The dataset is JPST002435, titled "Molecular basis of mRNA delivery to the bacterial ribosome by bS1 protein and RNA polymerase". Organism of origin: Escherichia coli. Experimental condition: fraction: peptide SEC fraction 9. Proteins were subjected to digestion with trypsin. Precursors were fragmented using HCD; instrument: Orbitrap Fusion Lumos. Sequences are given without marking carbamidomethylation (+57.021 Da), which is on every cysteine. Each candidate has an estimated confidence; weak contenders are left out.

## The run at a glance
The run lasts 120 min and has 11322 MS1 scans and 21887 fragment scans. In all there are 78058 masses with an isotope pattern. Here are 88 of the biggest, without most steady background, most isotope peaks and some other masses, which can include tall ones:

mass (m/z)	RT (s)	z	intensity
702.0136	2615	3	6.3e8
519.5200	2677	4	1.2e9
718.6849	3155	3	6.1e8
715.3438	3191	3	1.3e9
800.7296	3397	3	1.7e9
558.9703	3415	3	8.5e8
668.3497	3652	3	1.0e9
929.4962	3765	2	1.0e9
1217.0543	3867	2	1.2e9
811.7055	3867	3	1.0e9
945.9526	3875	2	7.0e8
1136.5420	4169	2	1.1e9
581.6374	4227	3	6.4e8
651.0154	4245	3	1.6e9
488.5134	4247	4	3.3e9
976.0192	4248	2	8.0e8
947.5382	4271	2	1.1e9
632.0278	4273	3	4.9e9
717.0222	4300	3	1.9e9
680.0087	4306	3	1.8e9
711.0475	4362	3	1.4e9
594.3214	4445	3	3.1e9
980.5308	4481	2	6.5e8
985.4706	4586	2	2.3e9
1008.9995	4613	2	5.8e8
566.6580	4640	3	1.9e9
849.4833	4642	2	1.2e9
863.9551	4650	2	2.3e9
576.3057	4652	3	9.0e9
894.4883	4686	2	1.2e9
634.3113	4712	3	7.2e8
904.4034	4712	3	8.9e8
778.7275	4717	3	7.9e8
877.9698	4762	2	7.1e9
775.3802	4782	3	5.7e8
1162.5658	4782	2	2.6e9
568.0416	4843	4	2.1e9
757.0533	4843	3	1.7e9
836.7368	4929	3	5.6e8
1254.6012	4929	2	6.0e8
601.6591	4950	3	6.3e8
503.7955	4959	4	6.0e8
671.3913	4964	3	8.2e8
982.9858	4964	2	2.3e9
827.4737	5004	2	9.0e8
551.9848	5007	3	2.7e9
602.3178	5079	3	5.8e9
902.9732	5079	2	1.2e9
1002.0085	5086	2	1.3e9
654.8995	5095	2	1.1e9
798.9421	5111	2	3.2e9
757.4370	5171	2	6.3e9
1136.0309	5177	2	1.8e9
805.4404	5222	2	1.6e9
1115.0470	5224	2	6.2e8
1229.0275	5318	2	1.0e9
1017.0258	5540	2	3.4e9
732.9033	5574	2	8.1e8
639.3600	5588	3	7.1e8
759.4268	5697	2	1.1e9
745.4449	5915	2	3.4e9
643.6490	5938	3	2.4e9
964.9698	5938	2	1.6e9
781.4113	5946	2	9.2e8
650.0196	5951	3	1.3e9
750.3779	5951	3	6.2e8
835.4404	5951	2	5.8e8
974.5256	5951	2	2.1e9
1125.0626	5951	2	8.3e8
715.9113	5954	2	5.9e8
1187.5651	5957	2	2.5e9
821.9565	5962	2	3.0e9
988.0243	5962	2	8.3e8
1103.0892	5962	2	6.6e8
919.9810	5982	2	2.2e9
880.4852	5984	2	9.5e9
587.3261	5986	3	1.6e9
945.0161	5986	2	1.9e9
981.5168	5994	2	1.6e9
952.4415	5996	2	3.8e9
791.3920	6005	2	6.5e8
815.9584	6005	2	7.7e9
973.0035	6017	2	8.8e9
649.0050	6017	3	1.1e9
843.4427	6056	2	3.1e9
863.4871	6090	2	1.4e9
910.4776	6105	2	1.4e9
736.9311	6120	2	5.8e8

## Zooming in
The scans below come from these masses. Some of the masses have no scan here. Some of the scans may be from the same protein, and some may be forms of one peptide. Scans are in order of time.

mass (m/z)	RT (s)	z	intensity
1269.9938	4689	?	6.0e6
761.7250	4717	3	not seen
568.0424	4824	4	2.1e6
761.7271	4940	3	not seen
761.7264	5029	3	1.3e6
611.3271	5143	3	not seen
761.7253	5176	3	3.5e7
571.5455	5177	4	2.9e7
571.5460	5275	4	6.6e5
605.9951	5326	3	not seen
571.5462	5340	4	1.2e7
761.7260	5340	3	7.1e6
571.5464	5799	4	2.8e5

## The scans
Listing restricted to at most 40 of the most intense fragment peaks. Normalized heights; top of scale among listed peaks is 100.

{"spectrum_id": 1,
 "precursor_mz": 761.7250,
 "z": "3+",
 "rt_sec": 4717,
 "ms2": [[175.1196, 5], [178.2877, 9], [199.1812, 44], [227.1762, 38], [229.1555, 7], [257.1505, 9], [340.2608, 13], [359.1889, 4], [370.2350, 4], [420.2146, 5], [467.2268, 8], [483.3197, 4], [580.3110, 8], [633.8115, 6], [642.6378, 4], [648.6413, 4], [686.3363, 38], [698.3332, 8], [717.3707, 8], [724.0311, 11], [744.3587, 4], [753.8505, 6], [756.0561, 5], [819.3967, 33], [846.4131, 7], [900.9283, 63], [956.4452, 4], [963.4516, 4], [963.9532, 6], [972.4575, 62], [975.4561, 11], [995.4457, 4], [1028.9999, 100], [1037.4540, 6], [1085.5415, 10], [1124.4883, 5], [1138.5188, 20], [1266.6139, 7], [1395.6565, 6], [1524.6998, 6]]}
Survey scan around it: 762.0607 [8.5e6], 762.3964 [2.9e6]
Sequence: LLLE(me)YLEEKYEEHLYER
Est. probability: 0.90
From: Glutathione S-transferase class-mu 26 kDa isozyme (P08515, Schistosoma japonicum)
Explained peaks: y1 = 175.1196, a2 = 199.1812, b2 = 227.1762, LE(me)-CO internal = 229.1555, LE(me) internal = 257.1505, b3 = 340.2608, y5 2+ = 359.1889, LLE(me) internal = 370.2350, LE(me)Y internal = 420.2146, y3 = 467.2268, b4 = 483.3197, y4 = 580.3110, y9 2+ = 633.8115, y14 3+ = 648.6413, y15 3+ = 686.3363, y10 2+ = 698.3332, y5 = 717.3707, y16 3+ = 724.0311, y11-H2O 2+ = 753.8505, parent-NH3 3+ = 756.0561, y12 2+ = 819.3967, y6 = 846.4131, y13 2+ = 900.9283, y14-H2O 2+ = 963.4516, y14-NH3 2+ = 963.9532, y14 2+ = 972.4575, y7 = 975.4561, y15 2+ = 1028.9999, y16 2+ = 1085.5415, y8 = 1138.5188, y9 = 1266.6139, y10 = 1395.6565, y11 = 1524.6998

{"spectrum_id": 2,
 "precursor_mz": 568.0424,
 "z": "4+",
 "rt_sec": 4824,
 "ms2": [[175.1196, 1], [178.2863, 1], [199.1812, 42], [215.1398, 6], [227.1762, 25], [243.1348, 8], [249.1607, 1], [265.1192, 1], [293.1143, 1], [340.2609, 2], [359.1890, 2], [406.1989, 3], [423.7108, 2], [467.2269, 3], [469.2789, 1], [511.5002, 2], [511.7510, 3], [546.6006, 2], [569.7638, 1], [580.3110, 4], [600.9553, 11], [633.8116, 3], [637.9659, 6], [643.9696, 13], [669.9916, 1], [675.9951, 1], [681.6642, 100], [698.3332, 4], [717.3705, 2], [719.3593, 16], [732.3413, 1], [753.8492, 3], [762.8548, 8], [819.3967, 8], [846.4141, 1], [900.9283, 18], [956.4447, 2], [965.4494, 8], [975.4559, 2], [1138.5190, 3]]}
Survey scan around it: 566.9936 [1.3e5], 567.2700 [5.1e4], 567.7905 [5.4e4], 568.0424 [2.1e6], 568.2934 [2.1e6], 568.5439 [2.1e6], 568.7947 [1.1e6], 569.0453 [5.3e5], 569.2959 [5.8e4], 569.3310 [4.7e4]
Against scan 1, the neutral mass is about 14.01 Da lighter. The peaks in common include scan 1's y5 2+, y6, y7, y8, y9 2+, y10 2+, y12 2+ and y13 2+. Shifted by that mass, divided by the ion's charge: scan 1's y14 2+ to 965.4494, y14 3+ to 643.9696, y15 3+ to 681.6642, y16 3+ to 719.3593.
Sequence: LLLEYLEEKYEEHLYER
Est. probability: 0.99
From: Glutathione S-transferase class-mu 26 kDa isozyme (P08515, Schistosoma japonicum)
Explained peaks: y1 = 175.1196, a2 = 199.1812, LE-CO internal = 215.1398, b2 = 227.1762, LE internal = 243.1348, EY-CO internal = 265.1192, EY internal = 293.1143, b3 = 340.2609, y5 2+ = 359.1890, LEY internal = 406.1989, y6 2+ = 423.7108, y3 = 467.2269, y15 4+ = 511.5002, y15 4+ isotope = 511.7510, y12 3+ = 546.6006, y8 2+ = 569.7638, y4 = 580.3110, y13 3+ = 600.9553, y9 2+ = 633.8116, y14 3+ = 643.9696, y15 3+ = 681.6642, y10 2+ = 698.3332, y5 = 717.3705, y16 3+ = 719.3593, y11-H2O 2+ = 753.8492, y11 2+ = 762.8548, y12 2+ = 819.3967, y6 = 846.4141, y13 2+ = 900.9283, y14-H2O 2+ = 956.4447, y14 2+ = 965.4494, y7 = 975.4559, y8 = 1138.5190

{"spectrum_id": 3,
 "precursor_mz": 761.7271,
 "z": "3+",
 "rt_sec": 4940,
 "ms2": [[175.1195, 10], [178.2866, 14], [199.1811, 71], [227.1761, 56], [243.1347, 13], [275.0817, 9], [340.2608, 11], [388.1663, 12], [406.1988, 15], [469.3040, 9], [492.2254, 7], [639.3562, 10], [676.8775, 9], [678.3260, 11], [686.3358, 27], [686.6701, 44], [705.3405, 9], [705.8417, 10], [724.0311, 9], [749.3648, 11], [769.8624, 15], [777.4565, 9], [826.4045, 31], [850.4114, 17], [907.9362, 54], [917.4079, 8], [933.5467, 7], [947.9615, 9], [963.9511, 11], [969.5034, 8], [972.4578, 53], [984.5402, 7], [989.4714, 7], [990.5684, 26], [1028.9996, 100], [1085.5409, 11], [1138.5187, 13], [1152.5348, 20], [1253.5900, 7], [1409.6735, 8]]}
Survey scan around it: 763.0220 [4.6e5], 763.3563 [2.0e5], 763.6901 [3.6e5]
Sequence: LLLEYLEEKYEE(me)HLYER
Est. probability: 0.30
Also possible: LLLEYLEEKYE(me)EHLYER (prob. 0.30); LLLEYLEEKYEEHLYE(me)R (prob. 0.25)
Same sequence; the site is what is uncertain.
From: Glutathione S-transferase class-mu 26 kDa isozyme (P08515, Schistosoma japonicum)
Explained peaks (top candidate): y1 = 175.1195, a2 = 199.1811, b2 = 227.1761, LE internal = 243.1347, b3 = 340.2608, LEY internal = 406.1988, b4 = 469.3040, y15 3+ = 686.3358, y15 3+ isotope = 686.6701, y10 2+ = 705.3405, y10 2+ isotope = 705.8417, y16 3+ = 724.0311, y11 2+ = 769.8624, y12 2+ = 826.4045, y13 2+ = 907.9362, y14-NH3 2+ = 963.9511, y14 2+ = 972.4578, y7 = 989.4714, y15 2+ = 1028.9996, y16 2+ = 1085.5409, y8 = 1152.5348, y10 = 1409.6735

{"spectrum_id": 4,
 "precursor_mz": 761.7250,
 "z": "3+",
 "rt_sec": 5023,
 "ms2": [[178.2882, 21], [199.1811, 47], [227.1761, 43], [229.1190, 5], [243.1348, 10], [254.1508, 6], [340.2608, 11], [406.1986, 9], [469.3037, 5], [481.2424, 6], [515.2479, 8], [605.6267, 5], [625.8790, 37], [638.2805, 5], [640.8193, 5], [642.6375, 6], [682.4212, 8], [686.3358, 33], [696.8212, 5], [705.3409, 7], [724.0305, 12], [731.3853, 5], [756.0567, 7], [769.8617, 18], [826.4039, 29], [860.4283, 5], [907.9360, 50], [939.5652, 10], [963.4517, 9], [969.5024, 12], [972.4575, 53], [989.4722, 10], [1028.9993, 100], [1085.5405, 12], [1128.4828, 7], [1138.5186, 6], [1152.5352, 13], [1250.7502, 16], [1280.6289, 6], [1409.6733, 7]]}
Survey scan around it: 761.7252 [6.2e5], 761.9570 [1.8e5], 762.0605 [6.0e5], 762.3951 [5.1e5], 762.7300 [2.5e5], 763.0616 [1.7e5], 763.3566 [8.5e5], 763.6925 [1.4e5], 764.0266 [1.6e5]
The same precursor as scan 1, but 5 min later. A modification may sit on another residue here, which would move the fragments between the two sites. Recurring here: that scan's b2, b3, y14 2+, y15 2+, y15 3+, y16 2+ and y16 3+.
Sequence: LLLEYLEEKYEEHLYE(me)R
Est. probability: 0.85
From: Glutathione S-transferase class-mu 26 kDa isozyme (P08515, Schistosoma japonicum)
Explained peaks: a2 = 199.1811, b2 = 227.1761, LE internal = 243.1348, b3 = 340.2608, LEY internal = 406.1986, b4 = 469.3037, y3 = 481.2424, y9 2+ = 640.8193, y15 3+ = 686.3358, y10-NH3 2+ = 696.8212, y10 2+ = 705.3409, y16 3+ = 724.0305, y5 = 731.3853, parent-NH3 3+ = 756.0567, y11 2+ = 769.8617, y12 2+ = 826.4039, y6 = 860.4283, y13 2+ = 907.9360, y14-H2O 2+ = 963.4517, y14 2+ = 972.4575, y7 = 989.4722, y15 2+ = 1028.9993, y16 2+ = 1085.5405, y8 = 1152.5352, y9 = 1280.6289, y10 = 1409.6733

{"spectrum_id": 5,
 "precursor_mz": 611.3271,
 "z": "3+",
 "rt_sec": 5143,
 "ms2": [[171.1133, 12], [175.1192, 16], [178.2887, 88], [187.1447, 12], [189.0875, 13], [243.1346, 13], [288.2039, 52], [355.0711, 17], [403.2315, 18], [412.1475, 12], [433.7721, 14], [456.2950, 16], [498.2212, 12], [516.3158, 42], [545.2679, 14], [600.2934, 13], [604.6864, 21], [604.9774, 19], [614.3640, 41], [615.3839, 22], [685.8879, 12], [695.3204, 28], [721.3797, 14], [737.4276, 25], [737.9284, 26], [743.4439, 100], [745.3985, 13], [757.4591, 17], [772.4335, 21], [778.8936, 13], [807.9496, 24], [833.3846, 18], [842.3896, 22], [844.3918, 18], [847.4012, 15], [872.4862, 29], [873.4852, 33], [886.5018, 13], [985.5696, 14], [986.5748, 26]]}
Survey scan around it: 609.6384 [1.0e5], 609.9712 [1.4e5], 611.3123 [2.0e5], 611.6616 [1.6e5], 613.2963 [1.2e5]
Sequence: E(me)RAEISM(ox)LEGAVLDIR
Est. probability: 0.35
Also possible: ERAE(me)ISM(ox)LEGAVLDIR (prob. 0.35); ER(me)AEISM(ox)LEGAVLDIR (prob. 0.15)
Same sequence; the site is what is uncertain.
From: Glutathione S-transferase class-mu 26 kDa isozyme (P08515, Schistosoma japonicum)
Explained peaks (top candidate): y1 = 175.1192, y2 = 288.2039, y3 = 403.2315, y4 = 516.3158, b9 2+ = 545.2679, b11-H2O 2+ = 600.2934, y5 = 615.3839, y7 = 743.4439, b7 = 847.4012, y8 = 872.4862, y9 = 985.5696

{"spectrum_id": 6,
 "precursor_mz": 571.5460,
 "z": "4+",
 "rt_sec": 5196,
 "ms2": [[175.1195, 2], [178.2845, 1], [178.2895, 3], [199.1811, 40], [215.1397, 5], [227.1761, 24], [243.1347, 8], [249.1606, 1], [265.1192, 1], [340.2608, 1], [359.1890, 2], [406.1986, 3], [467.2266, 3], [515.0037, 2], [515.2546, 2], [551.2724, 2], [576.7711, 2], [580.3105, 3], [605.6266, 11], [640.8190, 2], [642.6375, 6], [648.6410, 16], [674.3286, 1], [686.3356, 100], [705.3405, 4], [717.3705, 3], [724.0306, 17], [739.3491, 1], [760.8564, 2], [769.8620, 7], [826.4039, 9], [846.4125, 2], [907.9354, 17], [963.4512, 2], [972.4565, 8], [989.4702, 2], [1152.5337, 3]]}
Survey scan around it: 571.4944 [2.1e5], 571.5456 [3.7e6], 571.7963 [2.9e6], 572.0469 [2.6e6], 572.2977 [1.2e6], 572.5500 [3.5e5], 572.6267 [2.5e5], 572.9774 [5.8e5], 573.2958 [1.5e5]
The same neutral mass as scan 1, at another charge, but 8 min later. A modification may sit on another residue here, which would move the fragments between the two sites. Shared peaks include that scan's y4, y5, y5 2+, y6, y14 2+, y14 3+, y15 3+ and y16 3+.
Sequence: LLLEYLEEKYE(me)EHLYER
Est. probability: 0.85
Also possible: LLLEYLEEKYEE(me)HLYER (prob. 0.05)
Same sequence; the site is what is uncertain.
From: Glutathione S-transferase class-mu 26 kDa isozyme (P08515, Schistosoma japonicum)
Explained peaks (top candidate): y1 = 175.1195, a2 = 199.1811, LE-CO internal = 215.1397, b2 = 227.1761, LE internal = 243.1347, b3 = 340.2608, y5 2+ = 359.1890, LEY internal = 406.1986, y3 = 467.2266, y15 4+ = 515.0037, y15 4+ isotope = 515.2546, y12 3+ = 551.2724, y8 2+ = 576.7711, y4 = 580.3105, y13 3+ = 605.6266, y9 2+ = 640.8190, y14 3+ = 648.6410, y15 3+ = 686.3356, y10 2+ = 705.3405, y5 = 717.3705, y16 3+ = 724.0306, y11-H2O 2+ = 760.8564, y11 2+ = 769.8620, y12 2+ = 826.4039, y6 = 846.4125, y13 2+ = 907.9354, y14-H2O 2+ = 963.4512, y14 2+ = 972.4565, y7 = 989.4702, y8 = 1152.5337

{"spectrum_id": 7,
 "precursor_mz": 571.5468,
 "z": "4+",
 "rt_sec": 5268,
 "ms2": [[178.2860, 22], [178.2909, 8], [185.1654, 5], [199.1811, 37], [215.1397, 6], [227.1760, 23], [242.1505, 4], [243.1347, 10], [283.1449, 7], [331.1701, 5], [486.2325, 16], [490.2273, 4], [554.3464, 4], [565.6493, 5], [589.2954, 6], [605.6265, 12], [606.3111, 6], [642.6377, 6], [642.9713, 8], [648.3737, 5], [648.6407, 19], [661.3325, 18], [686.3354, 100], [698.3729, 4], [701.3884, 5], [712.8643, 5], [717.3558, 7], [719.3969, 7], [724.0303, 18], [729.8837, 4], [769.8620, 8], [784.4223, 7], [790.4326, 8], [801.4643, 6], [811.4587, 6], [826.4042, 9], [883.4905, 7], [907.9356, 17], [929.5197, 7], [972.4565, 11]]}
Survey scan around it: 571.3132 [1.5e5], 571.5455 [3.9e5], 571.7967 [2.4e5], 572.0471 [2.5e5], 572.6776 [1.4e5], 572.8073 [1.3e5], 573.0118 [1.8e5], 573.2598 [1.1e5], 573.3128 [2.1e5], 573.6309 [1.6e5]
Sequence: LLLEYLEEKYEE(me)HLYER
Est. probability: 0.15
Also possible: LLLEYLE(me)EKYEEHLYER (prob. 0.15); LLLEYLEEKYE(me)EHLYER (prob. 0.15); LLLEYLEE(me)KYEEHLYER (prob. 0.15)
Same sequence; the site is what is uncertain.
From: Glutathione S-transferase class-mu 26 kDa isozyme (P08515, Schistosoma japonicum), if the peptide is right
Explained peaks (top candidate): a2 = 199.1811, LE-CO internal = 215.1397, b2 = 227.1760, LE internal = 243.1347, y7-H2O 2+ = 486.2325, y13 3+ = 605.6265, y14 3+ = 648.6407, y15 3+ = 686.3354, y16 3+ = 724.0303, y11 2+ = 769.8620, y12 2+ = 826.4042, y13 2+ = 907.9356, y14 2+ = 972.4565

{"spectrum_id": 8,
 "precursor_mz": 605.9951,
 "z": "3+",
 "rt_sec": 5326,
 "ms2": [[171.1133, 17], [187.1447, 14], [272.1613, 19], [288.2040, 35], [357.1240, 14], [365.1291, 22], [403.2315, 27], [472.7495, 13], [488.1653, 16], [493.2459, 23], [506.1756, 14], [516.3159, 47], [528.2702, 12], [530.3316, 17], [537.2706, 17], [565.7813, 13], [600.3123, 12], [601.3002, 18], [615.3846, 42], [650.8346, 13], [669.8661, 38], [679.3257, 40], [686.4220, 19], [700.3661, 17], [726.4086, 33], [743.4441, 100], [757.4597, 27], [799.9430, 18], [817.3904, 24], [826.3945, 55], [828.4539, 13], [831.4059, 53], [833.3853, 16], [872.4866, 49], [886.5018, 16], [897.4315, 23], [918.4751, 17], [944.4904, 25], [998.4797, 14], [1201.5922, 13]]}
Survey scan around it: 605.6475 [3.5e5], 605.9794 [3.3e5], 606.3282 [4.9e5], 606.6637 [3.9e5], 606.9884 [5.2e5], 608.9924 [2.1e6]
Sequence: ERAE(me)ISMLEGAVLDIR
Est. probability: 0.35
Also possible: E(me)RAEISMLEGAVLDIR (prob. 0.35); ER(me)AEISMLEGAVLDIR (prob. 0.15)
Same sequence; the site is what is uncertain.
From: Glutathione S-transferase class-mu 26 kDa isozyme (P08515, Schistosoma japonicum)
Explained peaks (top candidate): AV internal = 171.1133, y2 = 288.2040, y3 = 403.2315, b8 2+ = 472.7495, y4 = 516.3159, b9-H2O 2+ = 528.2702, b9 2+ = 537.2706, b10 2+ = 565.7813, b11 2+ = 601.3002, y5 = 615.3846, b12 2+ = 650.8346, y6 = 686.4220, b6 = 700.3661, y7 = 743.4441, b7 = 831.4059, y8 = 872.4866, b8 = 944.4904, b11 = 1201.5922

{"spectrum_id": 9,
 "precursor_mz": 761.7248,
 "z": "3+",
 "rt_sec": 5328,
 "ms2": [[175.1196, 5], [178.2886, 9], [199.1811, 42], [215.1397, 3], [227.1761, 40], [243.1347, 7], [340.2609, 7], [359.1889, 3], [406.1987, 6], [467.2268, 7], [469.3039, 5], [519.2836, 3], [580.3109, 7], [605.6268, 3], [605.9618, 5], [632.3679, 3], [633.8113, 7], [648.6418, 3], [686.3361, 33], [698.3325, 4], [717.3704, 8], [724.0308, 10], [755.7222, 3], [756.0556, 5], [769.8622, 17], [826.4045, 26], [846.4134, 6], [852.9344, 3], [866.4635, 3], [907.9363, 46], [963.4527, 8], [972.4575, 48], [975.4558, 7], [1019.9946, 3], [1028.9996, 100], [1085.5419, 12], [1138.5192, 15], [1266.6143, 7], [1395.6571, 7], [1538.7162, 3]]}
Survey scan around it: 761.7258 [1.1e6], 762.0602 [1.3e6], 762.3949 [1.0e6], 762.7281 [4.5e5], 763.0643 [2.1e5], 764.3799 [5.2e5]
Same precursor as scan 1, but 10 min later. A modification may sit on another residue here, which would move the fragments between the two sites. Shared peaks include scan 1's y10, y10 2+, y14 2+, y14 3+, y15 2+, y15 3+, y16 2+ and y16 3+.
Sequence: LLLEYLE(me)EKYEEHLYER
Est. probability: 0.90
From: Glutathione S-transferase class-mu 26 kDa isozyme (P08515, Schistosoma japonicum)
Explained peaks: y1 = 175.1196, a2 = 199.1811, LE-CO internal = 215.1397, b2 = 227.1761, LE internal = 243.1347, b3 = 340.2609, y5 2+ = 359.1889, LEY internal = 406.1987, y3 = 467.2268, b4 = 469.3039, LLEY internal = 519.2836, y4 = 580.3109, b5 = 632.3679, y9 2+ = 633.8113, y14 3+ = 648.6418, y15 3+ = 686.3361, y10 2+ = 698.3325, y5 = 717.3704, y16 3+ = 724.0308, parent-H2O 3+ = 755.7222, parent-NH3 3+ = 756.0556, y11 2+ = 769.8622, y12 2+ = 826.4045, y6 = 846.4134, y13 2+ = 907.9363, y14-H2O 2+ = 963.4527, y14 2+ = 972.4575, y7 = 975.4558, y15-H2O 2+ = 1019.9946, y15 2+ = 1028.9996, y16 2+ = 1085.5419, y8 = 1138.5192, y9 = 1266.6143, y10 = 1395.6571, y11 = 1538.7162

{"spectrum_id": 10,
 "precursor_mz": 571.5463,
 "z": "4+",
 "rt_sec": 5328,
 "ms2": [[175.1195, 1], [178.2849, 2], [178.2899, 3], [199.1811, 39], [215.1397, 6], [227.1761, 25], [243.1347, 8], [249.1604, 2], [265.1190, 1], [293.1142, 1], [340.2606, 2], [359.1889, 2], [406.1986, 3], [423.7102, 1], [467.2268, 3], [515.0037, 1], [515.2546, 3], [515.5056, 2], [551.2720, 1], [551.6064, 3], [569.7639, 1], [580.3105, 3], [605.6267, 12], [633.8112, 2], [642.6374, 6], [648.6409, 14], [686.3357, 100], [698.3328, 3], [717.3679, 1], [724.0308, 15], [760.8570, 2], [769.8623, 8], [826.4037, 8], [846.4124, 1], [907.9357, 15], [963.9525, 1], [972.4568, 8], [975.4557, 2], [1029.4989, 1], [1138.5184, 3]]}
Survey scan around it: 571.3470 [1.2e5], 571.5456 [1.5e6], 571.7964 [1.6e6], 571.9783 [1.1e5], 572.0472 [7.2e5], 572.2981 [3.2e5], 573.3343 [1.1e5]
The same precursor as scan 6, but 2 min later. A modification may sit on another residue here, which would move the fragments between the two sites. The peaks in common include that scan's y12 3+, y13 2+, y13 3+, y14 2+, y14 3+, y15 3+, y15 4+ and y16 3+.
Sequence: LLLEYLE(me)EKYEEHLYER
Est. probability: 0.80
Also possible: LLLEYLEE(me)KYEEHLYER (prob. 0.05)
Same sequence; the site is what is uncertain.
From: Glutathione S-transferase class-mu 26 kDa isozyme (P08515, Schistosoma japonicum)
Explained peaks (top candidate): y1 = 175.1195, a2 = 199.1811, LE-CO internal = 215.1397, b2 = 227.1761, LE internal = 243.1347, EY-CO internal = 265.1190, EY internal = 293.1142, b3 = 340.2606, y5 2+ = 359.1889, LEY internal = 406.1986, y6 2+ = 423.7102, y3 = 467.2268, y15 4+ = 515.0037, y15 4+ isotope = 515.2546, y15 4+ 2nd isotope = 515.5056, y12 3+ = 551.2720, y12 3+ isotope = 551.6064, y8 2+ = 569.7639, y4 = 580.3105, y13 3+ = 605.6267, y9 2+ = 633.8112, y14 3+ = 648.6409, y15 3+ = 686.3357, y10 2+ = 698.3328, y5 = 717.3679, y16 3+ = 724.0308, y11-H2O 2+ = 760.8570, y11 2+ = 769.8623, y12 2+ = 826.4037, y6 = 846.4124, y13 2+ = 907.9357, y14-NH3 2+ = 963.9525, y14 2+ = 972.4568, y7 = 975.4557, y8 = 1138.5184

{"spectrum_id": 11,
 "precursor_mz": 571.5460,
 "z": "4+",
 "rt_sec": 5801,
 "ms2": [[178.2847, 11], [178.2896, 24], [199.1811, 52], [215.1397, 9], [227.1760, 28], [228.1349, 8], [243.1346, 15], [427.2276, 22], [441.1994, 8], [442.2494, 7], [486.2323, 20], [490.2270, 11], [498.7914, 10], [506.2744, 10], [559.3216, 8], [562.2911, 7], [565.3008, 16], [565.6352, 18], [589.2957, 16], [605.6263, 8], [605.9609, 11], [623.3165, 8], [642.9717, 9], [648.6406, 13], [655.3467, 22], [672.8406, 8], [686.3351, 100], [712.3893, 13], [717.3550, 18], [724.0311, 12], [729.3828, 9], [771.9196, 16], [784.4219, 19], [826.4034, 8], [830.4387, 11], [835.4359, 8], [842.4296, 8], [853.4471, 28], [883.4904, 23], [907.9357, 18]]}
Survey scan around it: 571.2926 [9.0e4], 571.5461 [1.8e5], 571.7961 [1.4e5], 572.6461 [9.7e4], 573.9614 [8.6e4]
Sequence: LLLEYLEEKYEE(me)HLYER
Est. probability: 0.10
Also possible: LLLEYLEEKYEEHLYE(me)R (prob. 0.10); LLLEYLE(me)EKYEEHLYER (prob. 0.05); LLLEYLEEKYE(me)EHLYER (prob. 0.05)
Same sequence; the site is what is uncertain.
From: Glutathione S-transferase class-mu 26 kDa isozyme (P08515, Schistosoma japonicum), if the peptide is right
Explained peaks (top candidate): a2 = 199.1811, LE-CO internal = 215.1397, b2 = 227.1760, LE internal = 243.1346, y7-H2O 2+ = 486.2323, y13 3+ = 605.6263, y13 3+ isotope = 605.9609, y14 3+ = 648.6406, y15 3+ = 686.3351, y16 3+ = 724.0311, y12 2+ = 826.4034, y13 2+ = 907.9357

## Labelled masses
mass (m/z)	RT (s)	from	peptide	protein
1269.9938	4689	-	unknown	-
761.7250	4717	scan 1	LLLE(me)YLEEKYEEHLYER	Glutathione S-transferase class-mu 26 kDa isozyme (P08515)
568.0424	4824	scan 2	LLLEYLEEKYEEHLYER	Glutathione S-transferase class-mu 26 kDa isozyme (P08515)
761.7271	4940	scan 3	LLLEYLEEKYEE(me)HLYER (site uncertain)	Glutathione S-transferase class-mu 26 kDa isozyme (P08515)
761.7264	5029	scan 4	LLLEYLEEKYEEHLYE(me)R	Glutathione S-transferase class-mu 26 kDa isozyme (P08515)
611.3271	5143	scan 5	E(me)RAEISM(ox)LEGAVLDIR (site uncertain)	Glutathione S-transferase class-mu 26 kDa isozyme (P08515)
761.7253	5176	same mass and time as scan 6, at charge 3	LLLEYLEEKYE(me)EHLYER (site uncertain)	Glutathione S-transferase class-mu 26 kDa isozyme (P08515)
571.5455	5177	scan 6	LLLEYLEEKYE(me)EHLYER (site uncertain)	Glutathione S-transferase class-mu 26 kDa isozyme (P08515)
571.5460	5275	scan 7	LLLEYLEEKYEE(me)HLYER (only a guess)	Glutathione S-transferase class-mu 26 kDa isozyme (P08515), if the peptide is right
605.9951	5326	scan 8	ERAE(me)ISMLEGAVLDIR (site uncertain)	Glutathione S-transferase class-mu 26 kDa isozyme (P08515)
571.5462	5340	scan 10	LLLEYLE(me)EKYEEHLYER (site uncertain)	Glutathione S-transferase class-mu 26 kDa isozyme (P08515)
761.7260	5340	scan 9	LLLEYLE(me)EKYEEHLYER	Glutathione S-transferase class-mu 26 kDa isozyme (P08515)
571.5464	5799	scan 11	LLLEYLEEKYEE(me)HLYER (only a guess)	Glutathione S-transferase class-mu 26 kDa isozyme (P08515), if the peptide is right

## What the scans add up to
- Scans 1, 2, 3, 4, 5, 6, 8, 9 and 10: 2 peptides of Glutathione S-transferase class-mu 26 kDa isozyme (P08515, Schistosoma japonicum). These scans cover residues 19-35 and 88-103 of its 218 residues. Scans 7 and 11 may belong here too.